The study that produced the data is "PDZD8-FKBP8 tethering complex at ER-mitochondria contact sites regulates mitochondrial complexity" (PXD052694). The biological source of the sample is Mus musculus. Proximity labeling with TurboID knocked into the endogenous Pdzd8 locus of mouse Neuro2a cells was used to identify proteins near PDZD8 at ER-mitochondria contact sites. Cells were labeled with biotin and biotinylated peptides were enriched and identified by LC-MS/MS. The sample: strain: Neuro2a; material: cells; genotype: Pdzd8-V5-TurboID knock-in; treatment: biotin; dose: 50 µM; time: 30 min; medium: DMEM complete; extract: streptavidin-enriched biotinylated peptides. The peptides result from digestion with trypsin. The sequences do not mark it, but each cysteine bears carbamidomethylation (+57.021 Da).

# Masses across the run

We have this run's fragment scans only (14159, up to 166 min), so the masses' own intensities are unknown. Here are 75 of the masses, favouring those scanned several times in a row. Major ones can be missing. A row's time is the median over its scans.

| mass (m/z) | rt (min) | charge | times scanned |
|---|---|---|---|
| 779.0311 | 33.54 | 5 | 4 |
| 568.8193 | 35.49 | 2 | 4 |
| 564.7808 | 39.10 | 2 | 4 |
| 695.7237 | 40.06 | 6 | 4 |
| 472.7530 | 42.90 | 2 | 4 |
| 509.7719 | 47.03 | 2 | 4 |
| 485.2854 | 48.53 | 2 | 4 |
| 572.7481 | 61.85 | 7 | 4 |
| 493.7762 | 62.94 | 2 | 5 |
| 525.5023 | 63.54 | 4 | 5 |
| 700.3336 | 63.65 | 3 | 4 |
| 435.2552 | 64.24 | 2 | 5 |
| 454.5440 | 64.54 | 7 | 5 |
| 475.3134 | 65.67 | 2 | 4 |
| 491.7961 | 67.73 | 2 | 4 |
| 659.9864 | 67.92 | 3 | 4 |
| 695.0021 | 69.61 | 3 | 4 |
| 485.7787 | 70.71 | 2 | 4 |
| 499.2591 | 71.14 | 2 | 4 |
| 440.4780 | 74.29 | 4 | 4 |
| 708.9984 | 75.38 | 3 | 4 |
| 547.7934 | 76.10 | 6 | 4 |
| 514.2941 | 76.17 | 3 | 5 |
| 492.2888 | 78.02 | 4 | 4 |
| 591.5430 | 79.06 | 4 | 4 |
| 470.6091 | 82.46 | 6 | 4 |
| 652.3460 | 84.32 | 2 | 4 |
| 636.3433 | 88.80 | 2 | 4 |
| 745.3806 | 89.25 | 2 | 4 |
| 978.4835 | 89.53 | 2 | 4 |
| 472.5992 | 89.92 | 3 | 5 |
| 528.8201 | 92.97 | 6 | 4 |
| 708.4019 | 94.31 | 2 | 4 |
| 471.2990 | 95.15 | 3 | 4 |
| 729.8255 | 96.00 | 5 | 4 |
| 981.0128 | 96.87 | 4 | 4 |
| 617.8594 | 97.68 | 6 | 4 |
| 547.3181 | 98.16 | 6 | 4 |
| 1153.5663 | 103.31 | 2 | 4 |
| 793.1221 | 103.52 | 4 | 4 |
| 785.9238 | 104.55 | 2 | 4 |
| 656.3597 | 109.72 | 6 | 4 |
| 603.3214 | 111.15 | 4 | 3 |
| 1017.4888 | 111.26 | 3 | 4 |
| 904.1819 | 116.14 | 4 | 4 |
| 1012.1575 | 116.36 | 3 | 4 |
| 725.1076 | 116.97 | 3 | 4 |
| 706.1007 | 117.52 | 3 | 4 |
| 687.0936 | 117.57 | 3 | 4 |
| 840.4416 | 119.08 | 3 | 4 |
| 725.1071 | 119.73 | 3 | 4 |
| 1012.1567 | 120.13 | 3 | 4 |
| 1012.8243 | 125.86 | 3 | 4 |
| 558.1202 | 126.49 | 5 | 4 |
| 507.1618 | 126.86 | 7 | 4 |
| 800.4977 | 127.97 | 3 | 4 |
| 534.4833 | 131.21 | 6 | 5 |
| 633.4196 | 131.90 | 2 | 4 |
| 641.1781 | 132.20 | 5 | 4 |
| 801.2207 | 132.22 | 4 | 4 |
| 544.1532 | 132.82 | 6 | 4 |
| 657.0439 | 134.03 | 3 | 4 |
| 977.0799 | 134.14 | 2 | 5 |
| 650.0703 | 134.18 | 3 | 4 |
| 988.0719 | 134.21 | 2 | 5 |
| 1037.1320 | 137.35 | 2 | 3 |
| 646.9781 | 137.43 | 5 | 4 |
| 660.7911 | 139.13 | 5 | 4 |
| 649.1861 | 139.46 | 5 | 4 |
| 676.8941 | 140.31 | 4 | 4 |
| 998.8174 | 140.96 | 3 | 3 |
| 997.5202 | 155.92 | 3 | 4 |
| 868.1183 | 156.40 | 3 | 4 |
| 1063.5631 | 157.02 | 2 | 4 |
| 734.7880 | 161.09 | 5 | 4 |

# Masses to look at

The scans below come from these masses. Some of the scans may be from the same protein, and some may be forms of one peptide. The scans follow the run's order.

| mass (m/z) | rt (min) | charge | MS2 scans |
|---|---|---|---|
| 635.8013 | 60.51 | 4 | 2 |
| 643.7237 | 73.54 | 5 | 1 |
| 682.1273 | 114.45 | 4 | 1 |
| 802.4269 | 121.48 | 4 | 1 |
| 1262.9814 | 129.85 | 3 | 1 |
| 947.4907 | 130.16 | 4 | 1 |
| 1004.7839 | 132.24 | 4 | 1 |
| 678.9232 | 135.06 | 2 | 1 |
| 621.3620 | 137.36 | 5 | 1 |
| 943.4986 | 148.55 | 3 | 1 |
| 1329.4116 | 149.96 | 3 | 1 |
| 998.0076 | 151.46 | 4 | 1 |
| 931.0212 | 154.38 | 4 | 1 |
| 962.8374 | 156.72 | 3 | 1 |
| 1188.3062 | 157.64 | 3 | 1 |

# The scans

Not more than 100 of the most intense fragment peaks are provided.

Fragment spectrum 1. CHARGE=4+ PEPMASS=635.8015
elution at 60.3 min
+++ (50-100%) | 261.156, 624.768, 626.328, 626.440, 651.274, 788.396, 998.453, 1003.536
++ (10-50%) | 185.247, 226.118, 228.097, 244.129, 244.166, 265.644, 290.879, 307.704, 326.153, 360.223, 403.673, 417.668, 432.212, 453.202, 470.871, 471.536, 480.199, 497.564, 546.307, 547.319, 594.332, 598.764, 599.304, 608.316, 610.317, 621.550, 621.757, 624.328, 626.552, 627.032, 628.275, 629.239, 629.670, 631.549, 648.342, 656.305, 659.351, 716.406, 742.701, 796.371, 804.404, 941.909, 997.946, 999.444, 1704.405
Assigned peaks:
y2+ +NK: 261.156
y3+ +V: 360.223
y4+ +W: 546.307
y6+ +GI: 716.406
y8+ +TW: 1003.536
y13++: 804.404
y19+++: 742.701
y21++++ +PC: 621.550
b8++: 417.668
b12++: 651.274
b13+++ +H: 480.199
b18++: 997.946
y2-NH3+: 244.129
prec-NH3++++: 631.549
b18++ isotope: 998.453
Best candidate: GPCTHGSHVACHHVTWGIWVNK (confidence 90%)
Protein: Isoform 3 of Elongation factor 1-delta (Eef1d, P57776-3) (or a close relative)

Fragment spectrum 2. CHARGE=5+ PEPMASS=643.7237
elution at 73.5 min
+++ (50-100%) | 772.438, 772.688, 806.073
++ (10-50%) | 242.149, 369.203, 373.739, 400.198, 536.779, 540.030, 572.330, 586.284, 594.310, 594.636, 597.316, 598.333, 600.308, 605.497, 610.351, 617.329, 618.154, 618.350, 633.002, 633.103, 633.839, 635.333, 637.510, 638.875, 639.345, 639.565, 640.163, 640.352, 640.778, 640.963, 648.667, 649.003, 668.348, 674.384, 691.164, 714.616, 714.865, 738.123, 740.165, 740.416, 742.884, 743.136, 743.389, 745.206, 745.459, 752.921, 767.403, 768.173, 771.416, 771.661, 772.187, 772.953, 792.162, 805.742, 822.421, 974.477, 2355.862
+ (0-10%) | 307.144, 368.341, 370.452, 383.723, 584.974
Assigned peaks:
y3+ +HGR: 369.203
y5+ +DL: 597.316
y6+ +A: 668.348
y7++ +M: 400.198
y11++: 586.284
b18++: 822.421
b19+++ +H: 594.310
b20+++ +Y: 648.667
b24+++: 767.403
b25+++ +D: 805.742
b20+++ isotope: 649.003
b25+++ isotope: 806.073
Best candidate: ASGAEGRGSRVVTVGSATHYVGTVDMADLHGR as its M+1 isotope (confidence 80%)
Protein: Polyprenol dehydrogenase (Dhrsx, Q8VBZ0), if the peptide is right

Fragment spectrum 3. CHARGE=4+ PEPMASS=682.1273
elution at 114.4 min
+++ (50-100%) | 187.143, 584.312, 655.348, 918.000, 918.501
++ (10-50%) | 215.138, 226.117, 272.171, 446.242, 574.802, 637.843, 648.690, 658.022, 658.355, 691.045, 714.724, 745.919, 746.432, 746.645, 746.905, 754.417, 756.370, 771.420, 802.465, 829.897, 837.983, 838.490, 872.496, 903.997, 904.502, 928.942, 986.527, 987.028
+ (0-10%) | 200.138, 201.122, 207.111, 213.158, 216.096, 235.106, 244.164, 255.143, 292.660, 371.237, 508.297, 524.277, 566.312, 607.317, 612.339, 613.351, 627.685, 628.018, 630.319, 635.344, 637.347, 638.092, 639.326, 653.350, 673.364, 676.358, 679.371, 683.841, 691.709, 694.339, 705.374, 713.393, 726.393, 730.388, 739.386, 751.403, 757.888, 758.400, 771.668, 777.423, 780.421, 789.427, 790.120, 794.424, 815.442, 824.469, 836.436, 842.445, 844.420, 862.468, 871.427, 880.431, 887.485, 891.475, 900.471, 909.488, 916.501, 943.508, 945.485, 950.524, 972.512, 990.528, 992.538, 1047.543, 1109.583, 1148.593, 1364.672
Assigned peaks:
y2+ +PR: 272.171
y5+ +PTN: 584.312
y5++: 292.660
y6+ +A: 655.348
y7+ +V: 754.417
y8+ +H: 891.475
y8++: 446.242
y18+++: 705.374
b6+: 612.339
b10++: 566.312
b13++ +LVF: 745.919
b14++ +L: 802.465
b15++ +A: 837.983
b16++ +C: 918.000
b17++ +H: 986.527
b17+++: 658.022
b18+++ +V: 691.045
b19+++ +A: 714.724
y2-NH3+: 255.143
y12-H2O+: 1364.672
b16-NH3++: 909.488
b17+++ isotope: 658.355
b15++ isotope: 838.490
b16++ isotope: 918.501
b17++ isotope: 987.028
Best candidate: ALGVRDLSYRLVFLACHVAPTNPR (confidence 90%)
Protein: DNA replication licensing factor MCM6 (Mcm6, P97311)

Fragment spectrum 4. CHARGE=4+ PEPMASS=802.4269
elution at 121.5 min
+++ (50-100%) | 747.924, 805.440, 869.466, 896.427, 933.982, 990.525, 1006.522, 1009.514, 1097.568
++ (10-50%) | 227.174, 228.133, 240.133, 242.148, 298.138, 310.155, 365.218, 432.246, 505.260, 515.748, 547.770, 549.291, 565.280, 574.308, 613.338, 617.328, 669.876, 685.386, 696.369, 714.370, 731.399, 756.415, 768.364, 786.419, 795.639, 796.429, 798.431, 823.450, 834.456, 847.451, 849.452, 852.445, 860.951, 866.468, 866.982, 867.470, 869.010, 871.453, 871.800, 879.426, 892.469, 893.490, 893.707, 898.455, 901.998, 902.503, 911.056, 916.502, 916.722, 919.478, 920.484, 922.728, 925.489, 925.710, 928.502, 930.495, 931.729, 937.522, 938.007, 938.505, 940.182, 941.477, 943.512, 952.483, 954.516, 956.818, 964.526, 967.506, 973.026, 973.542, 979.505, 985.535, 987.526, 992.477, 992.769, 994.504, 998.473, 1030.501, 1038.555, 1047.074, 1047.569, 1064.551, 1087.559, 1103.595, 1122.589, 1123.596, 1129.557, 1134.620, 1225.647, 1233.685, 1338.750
Assigned peaks:
y4+: 432.246
y7+ +GPV: 685.386
y9+ +SF: 919.478
y10+ +S: 1006.522
y11+ +K: 1134.620
y12+ +V: 1233.685
y17++: 866.468
y18++ +A: 901.998
y19++ +A: 937.522
y20++ +A: 973.026
y21++ +M: 1038.555
y27+++: 920.484
b10+: 1030.501
b10++: 515.748
b11+ +V: 1129.557
b11++: 565.280
y18-NH3++: 893.490
y19-H2O++: 928.502
y20-NH3++: 964.526
b9-H2O+: 898.455
y18++ isotope: 902.503
Best candidate: STGEAVRSQNVMAAASIANIVKSSFGPVGLDK as its M+2 isotope (confidence 85%)
Protein: T-complex protein 1 subunit alpha (Tcp1, P11983)

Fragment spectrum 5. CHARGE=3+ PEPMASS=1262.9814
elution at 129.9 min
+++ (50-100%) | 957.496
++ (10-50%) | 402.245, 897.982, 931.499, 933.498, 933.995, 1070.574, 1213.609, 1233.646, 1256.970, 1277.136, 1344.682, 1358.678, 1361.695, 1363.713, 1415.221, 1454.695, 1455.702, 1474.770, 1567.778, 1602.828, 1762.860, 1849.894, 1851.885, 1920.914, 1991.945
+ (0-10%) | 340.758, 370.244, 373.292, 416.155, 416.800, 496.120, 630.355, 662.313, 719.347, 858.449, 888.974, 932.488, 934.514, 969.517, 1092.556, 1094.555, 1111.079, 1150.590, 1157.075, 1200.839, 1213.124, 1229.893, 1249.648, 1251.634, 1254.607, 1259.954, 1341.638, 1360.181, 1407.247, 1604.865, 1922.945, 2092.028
Assigned peaks:
y3+ +QVR: 402.245
y5+ +LD: 630.355
y8+ +PTE: 957.496
y9+ +I: 1070.574
y10+ +Y: 1233.646
y11+ +Q: 1361.695
y12+ +I: 1474.770
y14+ +GA: 1602.828
y15+ +C: 1762.860
y16+ +S: 1849.894
y17+ +A: 1920.914
b8+: 931.499
b9+ +Y: 1094.555
b10+ +C: 1254.607
b11+ +S: 1341.638
b12+ +L: 1454.695
b13+ +I: 1567.778
b15++ +KV: 897.982
b16++ +A: 933.498
b19++ +ASC: 1092.556
b22++ +GAI: 1213.124
b23++ +Q: 1277.136
b24++ +Y: 1358.678
b25++ +I: 1415.221
y11-NH3+: 1344.682
b11-H2O++: 662.313
b12-NH3++: 719.347
b15-H2O++: 888.974
prec-NH3+++: 1256.970
internal KVAA: 370.244
b16++ isotope: 933.995
b12+ isotope: 1455.702
Best candidate: NTPVRYTVYCSLIKVAASCGAIQYIPTELDQVR as its M+1 isotope (confidence 99%)
Protein: Eukaryotic translation initiation factor 3 subunit M (Eif3m, Q99JX4)

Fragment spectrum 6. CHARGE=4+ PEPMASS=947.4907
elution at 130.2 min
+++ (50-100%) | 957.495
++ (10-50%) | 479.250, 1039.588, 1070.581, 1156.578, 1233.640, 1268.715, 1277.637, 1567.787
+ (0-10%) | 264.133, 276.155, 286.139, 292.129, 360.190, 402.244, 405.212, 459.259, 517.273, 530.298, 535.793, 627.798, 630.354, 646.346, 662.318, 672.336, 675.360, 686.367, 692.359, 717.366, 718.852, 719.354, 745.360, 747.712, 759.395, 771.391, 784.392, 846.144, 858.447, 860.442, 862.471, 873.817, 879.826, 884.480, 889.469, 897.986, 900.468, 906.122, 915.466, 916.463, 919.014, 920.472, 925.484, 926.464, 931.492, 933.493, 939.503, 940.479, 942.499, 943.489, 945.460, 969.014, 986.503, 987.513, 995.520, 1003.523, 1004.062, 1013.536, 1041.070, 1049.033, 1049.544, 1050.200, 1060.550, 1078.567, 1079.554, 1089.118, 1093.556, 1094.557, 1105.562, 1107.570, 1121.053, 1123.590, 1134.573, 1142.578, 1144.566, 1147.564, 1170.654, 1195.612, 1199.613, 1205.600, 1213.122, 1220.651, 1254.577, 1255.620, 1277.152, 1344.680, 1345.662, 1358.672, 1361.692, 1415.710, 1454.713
Assigned peaks:
y3+ +QVR: 402.244
y4+ +D: 517.273
y5+ +L: 630.354
y6+ +E: 759.395
y7+ +T: 860.442
y8+ +P: 957.495
y8++: 479.250
y9+ +I: 1070.581
y9++: 535.793
y10+ +Y: 1233.640
y11+ +Q: 1361.692
b8+: 931.492
b9+ +Y: 1094.557
b10+ +C: 1254.577
b10++: 627.798
b12+ +SL: 1454.713
b13+ +I: 1567.787
b13++: 784.392
b15++ +KV: 897.986
b16++ +A: 933.493
b17++ +A: 969.014
b17+++: 646.346
b18+++ +S: 675.360
b20++ +CG: 1121.053
b20+++: 747.712
b21++ +A: 1156.578
b21+++: 771.391
b22++ +I: 1213.122
b23++ +Q: 1277.152
b24++ +Y: 1358.672
b24+++: 906.122
y8-NH3+: 940.479
y11-NH3+: 1344.680
y16-H2O++: 916.463
b11-H2O++: 662.318
b12-H2O++: 718.852
b15-NH3++: 889.469
b18-H2O++: 1003.523
b21-H2O++: 1147.564
internal QY-CO: 264.133
internal QY: 292.129
internal IQY: 405.212
b12-H2O++ isotope: 719.354
Best candidate: NTPVRYTVYCSLIKVAASCGAIQYIPTELDQVR as its M+1 isotope (confidence 98%)
Protein: Eukaryotic translation initiation factor 3 subunit M (Eif3m, Q99JX4)

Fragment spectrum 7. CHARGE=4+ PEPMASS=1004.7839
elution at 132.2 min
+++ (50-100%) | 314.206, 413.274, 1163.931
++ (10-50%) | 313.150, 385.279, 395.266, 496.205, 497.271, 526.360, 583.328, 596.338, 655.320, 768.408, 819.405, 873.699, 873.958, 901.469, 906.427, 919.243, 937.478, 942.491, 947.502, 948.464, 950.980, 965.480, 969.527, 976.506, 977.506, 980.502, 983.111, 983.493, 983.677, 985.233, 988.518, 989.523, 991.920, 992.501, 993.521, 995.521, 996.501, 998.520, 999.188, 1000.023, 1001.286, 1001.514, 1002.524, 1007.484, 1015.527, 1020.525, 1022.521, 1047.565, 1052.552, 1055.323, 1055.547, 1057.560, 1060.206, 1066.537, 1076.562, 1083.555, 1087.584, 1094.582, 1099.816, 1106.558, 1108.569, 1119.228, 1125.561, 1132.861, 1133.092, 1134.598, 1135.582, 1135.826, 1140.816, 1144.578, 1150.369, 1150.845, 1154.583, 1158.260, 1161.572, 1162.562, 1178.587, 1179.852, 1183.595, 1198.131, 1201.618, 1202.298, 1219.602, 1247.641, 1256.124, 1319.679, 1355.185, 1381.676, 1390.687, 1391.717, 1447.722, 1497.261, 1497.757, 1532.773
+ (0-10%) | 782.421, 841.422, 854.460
Assigned peaks:
y21++: 1198.131
y23++ +QD: 1319.679
y24++ +A: 1355.185
y25++ +A: 1390.687
y26++ +N: 1447.722
y26+++: 965.480
y27++ +V: 1497.261
y27+++: 998.520
y28++ +A: 1532.773
b3+ +SLL: 314.206
b4+ +V: 413.274
b5+ +I: 526.360
y25-H2O++: 1381.676
b4-H2O+: 395.266
a4+: 385.279
y27++ isotope: 1497.757
Best candidate: SLLVIPN(+0.98)TLAVNAAQDSTDLVAKLRAFHNEAQVNPER (confidence 60%); SLLVIPNTLAVNAAQDSTDLVAKLRAFHNEAQVNPER as its M+1 isotope (confidence 20%)
Protein: T-complex protein 1 subunit alpha (Tcp1, P11983), if the peptide is right

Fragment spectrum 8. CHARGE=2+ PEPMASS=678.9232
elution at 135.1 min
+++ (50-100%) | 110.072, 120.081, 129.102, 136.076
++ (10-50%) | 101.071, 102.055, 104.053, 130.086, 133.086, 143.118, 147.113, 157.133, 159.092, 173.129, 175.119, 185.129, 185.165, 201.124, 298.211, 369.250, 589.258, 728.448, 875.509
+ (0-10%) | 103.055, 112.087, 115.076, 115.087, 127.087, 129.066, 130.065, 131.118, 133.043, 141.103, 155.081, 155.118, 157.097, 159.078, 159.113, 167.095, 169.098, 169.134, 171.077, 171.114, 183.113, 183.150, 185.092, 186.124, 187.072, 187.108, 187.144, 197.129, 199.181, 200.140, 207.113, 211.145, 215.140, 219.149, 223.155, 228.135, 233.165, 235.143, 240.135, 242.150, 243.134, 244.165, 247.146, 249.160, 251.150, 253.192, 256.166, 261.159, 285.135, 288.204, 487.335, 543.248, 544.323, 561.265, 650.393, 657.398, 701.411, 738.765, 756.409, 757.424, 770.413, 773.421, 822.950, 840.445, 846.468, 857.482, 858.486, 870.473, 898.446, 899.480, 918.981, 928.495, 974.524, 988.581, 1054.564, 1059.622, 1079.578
Assigned peaks:
y1+ +R: 175.119
y4+ +QLQ: 544.323
y5+ +L: 657.398
y6+ +A: 728.448
y7+ +F: 875.509
y8+ +L: 988.581
y9+ +A: 1059.622
b2+ +LA: 185.129
b3+ +L: 298.211
b4+ +A: 369.250
y7-NH3+: 858.486
a2+: 157.133
internal ALA: 256.166
Q immonium: 101.071
R-NH3 immonium: 112.087
F immonium: 120.081
Best candidate: LALALFALQLQR (confidence 99%)
Protein: Polyprenol dehydrogenase (Dhrsx, Q8VBZ0)

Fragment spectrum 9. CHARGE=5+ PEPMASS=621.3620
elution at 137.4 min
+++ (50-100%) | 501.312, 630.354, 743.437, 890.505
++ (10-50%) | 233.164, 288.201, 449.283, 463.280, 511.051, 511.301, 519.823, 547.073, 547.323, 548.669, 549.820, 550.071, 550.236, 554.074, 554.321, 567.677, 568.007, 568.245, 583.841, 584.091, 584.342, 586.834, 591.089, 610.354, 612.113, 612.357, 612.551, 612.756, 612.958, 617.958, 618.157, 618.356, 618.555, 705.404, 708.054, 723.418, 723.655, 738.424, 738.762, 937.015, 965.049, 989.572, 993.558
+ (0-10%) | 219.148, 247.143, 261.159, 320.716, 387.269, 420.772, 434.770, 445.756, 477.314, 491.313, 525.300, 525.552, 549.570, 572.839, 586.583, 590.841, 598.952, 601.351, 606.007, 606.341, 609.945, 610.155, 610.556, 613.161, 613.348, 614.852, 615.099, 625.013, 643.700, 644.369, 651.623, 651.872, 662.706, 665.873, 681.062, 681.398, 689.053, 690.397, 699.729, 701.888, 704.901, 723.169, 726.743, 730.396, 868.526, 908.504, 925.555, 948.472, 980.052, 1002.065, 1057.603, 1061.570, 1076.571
Assigned peaks: none made
Best candidate: unassigned

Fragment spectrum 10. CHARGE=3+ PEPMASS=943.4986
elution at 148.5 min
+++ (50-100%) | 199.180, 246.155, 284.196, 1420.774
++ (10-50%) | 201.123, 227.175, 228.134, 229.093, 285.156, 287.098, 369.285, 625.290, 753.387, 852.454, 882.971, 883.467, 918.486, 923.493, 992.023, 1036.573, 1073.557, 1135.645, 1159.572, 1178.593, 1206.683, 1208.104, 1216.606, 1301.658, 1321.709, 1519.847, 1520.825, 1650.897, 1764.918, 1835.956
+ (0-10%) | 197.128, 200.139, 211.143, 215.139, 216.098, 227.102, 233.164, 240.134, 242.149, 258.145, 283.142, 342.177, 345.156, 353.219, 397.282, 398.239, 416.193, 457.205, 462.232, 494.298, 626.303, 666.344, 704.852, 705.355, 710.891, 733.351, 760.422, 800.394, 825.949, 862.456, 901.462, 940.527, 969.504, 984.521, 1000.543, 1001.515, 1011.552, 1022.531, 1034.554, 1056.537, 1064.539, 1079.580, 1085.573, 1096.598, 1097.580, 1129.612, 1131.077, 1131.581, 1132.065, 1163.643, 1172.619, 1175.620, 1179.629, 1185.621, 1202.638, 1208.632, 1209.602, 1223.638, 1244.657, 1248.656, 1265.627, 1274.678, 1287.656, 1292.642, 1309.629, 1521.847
Assigned peaks:
y2+ +AR: 246.155
y4+ +TD: 462.232
y5+ +Y: 625.290
y6+ +K: 753.387
y7+ +V: 852.454
y8+ +A: 923.493
y9+ +L: 1036.573
y10+ +V: 1135.645
y11+ +A: 1206.683
y12+ +D: 1321.709
y13+ +V: 1420.774
y13++: 710.891
y14+ +V: 1519.847
y14++: 760.422
y15+ +M: 1650.897
y15++: 825.949
y16+ +N: 1764.918
y16++: 882.971
y17+ +A: 1835.956
y17++: 918.486
y18++ +F: 992.023
y19++ +Y: 1073.557
y20++ +D: 1131.077
y21++ +G: 1159.572
y22++ +N: 1216.606
y24++ +GI: 1301.658
b2+ +II: 227.175
b3+ +G: 284.196
b4+ +I: 397.282
b10+: 1064.539
b11+ +N: 1178.593
b12+ +M: 1309.629
y22-NH3++: 1208.104
y24-H2O++: 1292.642
b5-NH3+: 494.298
b7-NH3+: 666.344
b22-NH3++: 1175.620
a2+: 199.180
a4+: 369.285
internal IN-CO: 200.139
internal IN: 228.134
internal GIN: 285.156
internal NGD: 287.098
internal GING: 342.177
internal NMV: 345.156
internal IGIN: 398.239
internal ANMV: 416.193
y16++ isotope: 883.467
y20++ isotope: 1131.581
Best candidate: IIGINGDYFANMVVDAVLAVKYTDAR (confidence 99%)
Protein: T-complex protein 1 subunit alpha (Tcp1, P11983)

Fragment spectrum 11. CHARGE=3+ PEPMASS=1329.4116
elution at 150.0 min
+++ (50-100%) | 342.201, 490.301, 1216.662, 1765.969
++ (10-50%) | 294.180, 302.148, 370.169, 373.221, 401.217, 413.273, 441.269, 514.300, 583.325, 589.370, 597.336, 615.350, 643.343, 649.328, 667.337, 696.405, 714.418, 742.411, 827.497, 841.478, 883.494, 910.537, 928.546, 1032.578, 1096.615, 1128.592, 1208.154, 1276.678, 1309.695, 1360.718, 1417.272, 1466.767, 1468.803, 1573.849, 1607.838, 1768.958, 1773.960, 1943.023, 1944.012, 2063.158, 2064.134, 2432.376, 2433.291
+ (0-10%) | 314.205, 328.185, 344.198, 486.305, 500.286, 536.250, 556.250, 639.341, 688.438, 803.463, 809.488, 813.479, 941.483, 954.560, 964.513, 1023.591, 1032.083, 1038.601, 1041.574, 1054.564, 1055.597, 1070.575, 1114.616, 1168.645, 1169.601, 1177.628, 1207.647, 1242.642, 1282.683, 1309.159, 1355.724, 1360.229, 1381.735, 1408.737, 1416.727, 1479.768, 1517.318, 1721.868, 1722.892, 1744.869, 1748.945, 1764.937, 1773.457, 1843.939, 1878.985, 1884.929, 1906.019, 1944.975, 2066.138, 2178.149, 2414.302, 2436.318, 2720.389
Assigned peaks:
y2+ +FK: 294.180
y4+ +PV: 490.301
y5+ +V: 589.370
y6+ +V: 688.438
y7+ +D: 803.463
y9+ +HT: 1041.574
y10+ +S: 1128.592
y11+ +N: 1242.642
y12+ +L: 1355.724
y13+ +L: 1468.803
y16+ +PSI: 1765.969
y16++: 883.494
y19+ +PSL: 2063.158
y19++: 1032.083
y23++: 1216.662
y24++ +W: 1309.695
y25++ +T: 1360.229
y33++: 1773.457
b3+ +IEV: 342.201
b4+ +V: 441.269
b7+ +PGF: 742.411
b8+ +V: 841.478
b9+ +I: 954.560
b10+ +T: 1055.597
b33++: 1748.945
y23-H2O+: 2414.302
y23-H2O++: 1207.647
y23-NH3++: 1208.154
y33-NH3++: 1764.937
b18-H2O+: 1906.019
a3+: 314.205
a4+: 413.273
a7+: 714.418
a8+: 813.479
internal PGF: 302.148
internal EVV: 328.185
internal PVF: 344.198
internal PGTN: 370.169
internal LTW: 401.217
internal VLTW: 500.286
internal PGFVI: 514.300
internal PGFVIT: 615.350
y19++ isotope: 1032.578
y33++ isotope: 1773.960
Best candidate: IEVVPGFVITVLTWPGTNPSLPSILLNSHTDVVPVFK (confidence 99%)
Protein: Aminoacylase-1 (Acy1, Q99JW2)

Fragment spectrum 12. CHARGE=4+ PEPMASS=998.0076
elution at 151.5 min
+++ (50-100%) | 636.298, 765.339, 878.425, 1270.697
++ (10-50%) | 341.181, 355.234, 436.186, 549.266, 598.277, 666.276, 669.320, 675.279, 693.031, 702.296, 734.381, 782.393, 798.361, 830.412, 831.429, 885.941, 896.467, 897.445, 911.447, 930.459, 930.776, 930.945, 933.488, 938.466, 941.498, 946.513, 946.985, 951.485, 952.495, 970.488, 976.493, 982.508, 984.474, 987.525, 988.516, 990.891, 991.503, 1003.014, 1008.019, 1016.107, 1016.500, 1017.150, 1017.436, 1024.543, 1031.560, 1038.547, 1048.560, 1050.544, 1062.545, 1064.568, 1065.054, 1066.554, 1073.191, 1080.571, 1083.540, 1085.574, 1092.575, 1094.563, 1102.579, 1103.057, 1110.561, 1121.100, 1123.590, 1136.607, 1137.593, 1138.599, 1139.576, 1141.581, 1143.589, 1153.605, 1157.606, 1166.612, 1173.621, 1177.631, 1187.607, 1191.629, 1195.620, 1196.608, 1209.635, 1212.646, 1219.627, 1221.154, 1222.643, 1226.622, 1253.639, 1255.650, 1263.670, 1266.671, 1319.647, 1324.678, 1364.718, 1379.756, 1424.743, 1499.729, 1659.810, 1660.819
Assigned peaks:
y3+ +CEK: 436.186
y4+ +L: 549.266
y5+ +S: 636.298
y6+ +E: 765.339
y7+ +I: 878.425
y8+ +L: 991.503
y9+ +A: 1062.545
y11+ +QE: 1319.647
y14+ +PDK: 1659.810
y14++: 830.412
y16++ +LE: 951.485
y17++ +I: 1008.019
y18++ +L: 1064.568
y19++ +L: 1121.100
y20++ +L: 1177.631
y21++ +S: 1221.154
y22++ +V: 1270.697
b6+: 702.296
b9+ +ESV: 1017.436
b12++ +MNS: 675.279
b17++: 930.945
y15-H2O++: 885.941
y21-NH3++: 1212.646
b12-H2O++: 666.276
internal PDK: 341.181
internal PDKQE: 598.277
internal PDKQEA: 669.320
y14+ isotope: 1660.819
Best candidate: EDDKDVESVMNSVVSLLLILEPDKQEALIESLCEK as its M+1 isotope (confidence 98%)
Protein: Eukaryotic translation initiation factor 3 subunit M (Eif3m, Q99JX4)

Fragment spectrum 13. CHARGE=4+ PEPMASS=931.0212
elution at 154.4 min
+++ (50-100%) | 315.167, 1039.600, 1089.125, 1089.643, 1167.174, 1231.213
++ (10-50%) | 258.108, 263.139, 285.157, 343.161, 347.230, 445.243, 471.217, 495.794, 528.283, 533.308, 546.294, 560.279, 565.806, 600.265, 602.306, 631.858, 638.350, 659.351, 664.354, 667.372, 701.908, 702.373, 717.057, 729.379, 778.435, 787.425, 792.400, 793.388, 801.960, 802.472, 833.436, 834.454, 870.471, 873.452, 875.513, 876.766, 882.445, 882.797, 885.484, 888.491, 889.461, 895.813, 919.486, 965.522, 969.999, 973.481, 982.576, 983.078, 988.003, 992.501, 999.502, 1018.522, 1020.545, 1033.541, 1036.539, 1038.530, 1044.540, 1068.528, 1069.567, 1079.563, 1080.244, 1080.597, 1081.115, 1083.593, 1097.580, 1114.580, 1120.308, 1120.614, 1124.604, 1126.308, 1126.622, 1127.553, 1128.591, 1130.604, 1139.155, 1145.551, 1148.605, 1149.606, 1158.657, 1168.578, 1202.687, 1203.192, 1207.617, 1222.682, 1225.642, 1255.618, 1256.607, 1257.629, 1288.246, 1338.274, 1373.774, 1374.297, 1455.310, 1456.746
Assigned peaks:
y12++: 701.908
y14++ +TV: 801.960
y15++ +F: 875.513
y17++ +TI: 982.576
y18++ +N: 1039.600
y19++ +V: 1089.125
y21++ +GV: 1167.174
y22++ +A: 1202.687
y23++ +G: 1231.213
y25++ +TI: 1338.274
y26++ +A: 1373.774
y27++ +Y: 1455.310
y30+++ +EPI: 1083.593
y31+++ +Q: 1126.308
b4+: 343.161
b5+ +Q: 471.217
b6+ +E: 600.265
b9+ +PIY: 973.481
b11+ +AT: 1145.551
y19-NH3++: 1080.597
y21-NH3++: 1158.657
y23-NH3++: 1222.682
b8-H2O+: 792.400
b8-NH3+: 793.388
b11-H2O+: 1127.553
a4+: 315.167
internal GVQ: 285.157
internal PIYA: 445.243
internal PIYAT: 546.294
y17++ isotope: 983.078
y22++ isotope: 1203.192
Best candidate: DAGVQEPIYATIGAGVVNTIFTVVSLFLVERAGRR as its M+2 isotope (confidence 90%)
Protein: Solute carrier family 2, facilitated glucose transporter member 3 (Slc2a3, P32037)

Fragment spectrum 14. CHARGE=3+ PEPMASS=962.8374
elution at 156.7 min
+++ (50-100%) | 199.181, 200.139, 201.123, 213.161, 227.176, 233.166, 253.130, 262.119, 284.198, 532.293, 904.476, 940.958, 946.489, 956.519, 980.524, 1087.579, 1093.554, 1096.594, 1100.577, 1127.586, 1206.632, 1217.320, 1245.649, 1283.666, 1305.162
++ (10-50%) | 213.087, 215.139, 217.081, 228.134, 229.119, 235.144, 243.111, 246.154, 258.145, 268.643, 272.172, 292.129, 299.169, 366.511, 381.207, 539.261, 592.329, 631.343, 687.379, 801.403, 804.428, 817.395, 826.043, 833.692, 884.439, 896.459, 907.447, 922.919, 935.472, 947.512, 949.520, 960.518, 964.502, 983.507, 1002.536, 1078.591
Assigned peaks: none made
Best candidate: no peptide assigned

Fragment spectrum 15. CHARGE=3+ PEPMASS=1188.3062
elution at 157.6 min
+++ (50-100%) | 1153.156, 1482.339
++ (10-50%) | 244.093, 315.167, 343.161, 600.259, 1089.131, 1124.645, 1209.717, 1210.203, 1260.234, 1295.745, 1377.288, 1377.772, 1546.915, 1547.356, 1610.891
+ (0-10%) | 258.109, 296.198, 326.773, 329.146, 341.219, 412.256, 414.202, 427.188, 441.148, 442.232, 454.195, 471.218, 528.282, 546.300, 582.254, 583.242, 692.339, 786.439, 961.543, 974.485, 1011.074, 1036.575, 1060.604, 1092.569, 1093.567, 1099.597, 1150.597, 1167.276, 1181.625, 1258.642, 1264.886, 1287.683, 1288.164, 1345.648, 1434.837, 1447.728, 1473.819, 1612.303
Assigned peaks:
y17++: 961.543
y18++ +V: 1011.074
y19++ +V: 1060.604
y20++ +G: 1089.131
y21++ +A: 1124.645
y22++ +G: 1153.156
y23++ +I: 1209.717
y24++ +T: 1260.234
y25++ +A: 1295.745
y26++ +Y: 1377.288
y28++ +PI: 1482.339
y30++ +QE: 1610.891
b3+ +DAG: 244.093
b4+ +V: 343.161
b5+ +Q: 471.218
b6+ +E: 600.259
b12+: 1258.642
y28-NH3++: 1473.819
b5-NH3+: 454.195
b6-H2O+: 582.254
b6-NH3+: 583.242
a4+: 315.167
internal QE: 258.109
internal GVQE: 414.202
Best candidate: DAGVQEPIYATIGAGVVNTIFTVVSLFLVERAGR (confidence 90%)
Protein: Solute carrier family 2, facilitated glucose transporter member 3 (Slc2a3, P32037)

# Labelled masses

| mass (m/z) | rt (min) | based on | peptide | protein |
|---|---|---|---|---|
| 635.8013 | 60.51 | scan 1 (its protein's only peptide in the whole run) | GPCTHGSHVACHHVTWGIWVNK | Eef1d (or a close relative) (rests on one peptide) |
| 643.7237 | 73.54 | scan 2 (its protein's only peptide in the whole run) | ASGAEGRGSRVVTVGSATHYVGTVDMADLHGR as its M+1 isotope (uncertain) | Dhrsx, if the peptide is right (rests on one peptide) |
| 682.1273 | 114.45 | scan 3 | ALGVRDLSYRLVFLACHVAPTNPR | Mcm6 |
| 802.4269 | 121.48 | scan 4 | STGEAVRSQNVMAAASIANIVKSSFGPVGLDK as its M+2 isotope | Tcp1 |
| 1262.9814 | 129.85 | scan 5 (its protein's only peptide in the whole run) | NTPVRYTVYCSLIKVAASCGAIQYIPTELDQVR as its M+1 isotope | Eif3m (rests on one peptide) |
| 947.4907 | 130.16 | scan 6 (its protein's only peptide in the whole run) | NTPVRYTVYCSLIKVAASCGAIQYIPTELDQVR as its M+1 isotope | Eif3m (rests on one peptide) |
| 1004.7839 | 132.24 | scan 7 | SLLVIPN(+0.98)TLAVNAAQDSTDLVAKLRAFHNEAQVNPER (uncertain) | Tcp1, if the peptide is right |
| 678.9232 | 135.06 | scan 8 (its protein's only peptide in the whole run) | LALALFALQLQR | Dhrsx (rests on one peptide) |
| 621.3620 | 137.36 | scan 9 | not assigned | - |
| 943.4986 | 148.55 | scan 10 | IIGINGDYFANMVVDAVLAVKYTDAR | Tcp1 |
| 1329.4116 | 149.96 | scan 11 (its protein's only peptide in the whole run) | IEVVPGFVITVLTWPGTNPSLPSILLNSHTDVVPVFK | Acy1 (rests on one peptide) |
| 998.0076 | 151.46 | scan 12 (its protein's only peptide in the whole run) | EDDKDVESVMNSVVSLLLILEPDKQEALIESLCEK as its M+1 isotope | Eif3m (rests on one peptide) |
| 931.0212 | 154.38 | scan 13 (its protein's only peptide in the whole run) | DAGVQEPIYATIGAGVVNTIFTVVSLFLVERAGRR as its M+2 isotope | Slc2a3 (rests on one peptide) |
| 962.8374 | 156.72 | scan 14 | not assigned | - |
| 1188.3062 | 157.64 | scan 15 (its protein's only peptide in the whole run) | DAGVQEPIYATIGAGVVNTIFTVVSLFLVERAGR | Slc2a3 (rests on one peptide) |

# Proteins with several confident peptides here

- Scans 4 and 10: 2 peptides of T-complex protein 1 subunit alpha (Tcp1, P11983). These scans cover residues 12-43 and 160-185 of its 556 residues. Scan 7 may belong here too.
- Scans 5, 6 and 12: 2 peptides of Eukaryotic translation initiation factor 3 subunit M (Eif3m, Q99JX4). These scans cover residues 55-89 and 116-148 of its 374 residues.
- Scans 13 and 15: 2 peptides of Solute carrier family 2, facilitated glucose transporter member 3 (Slc2a3, P32037). These scans cover residues 298-332 of its 493 residues.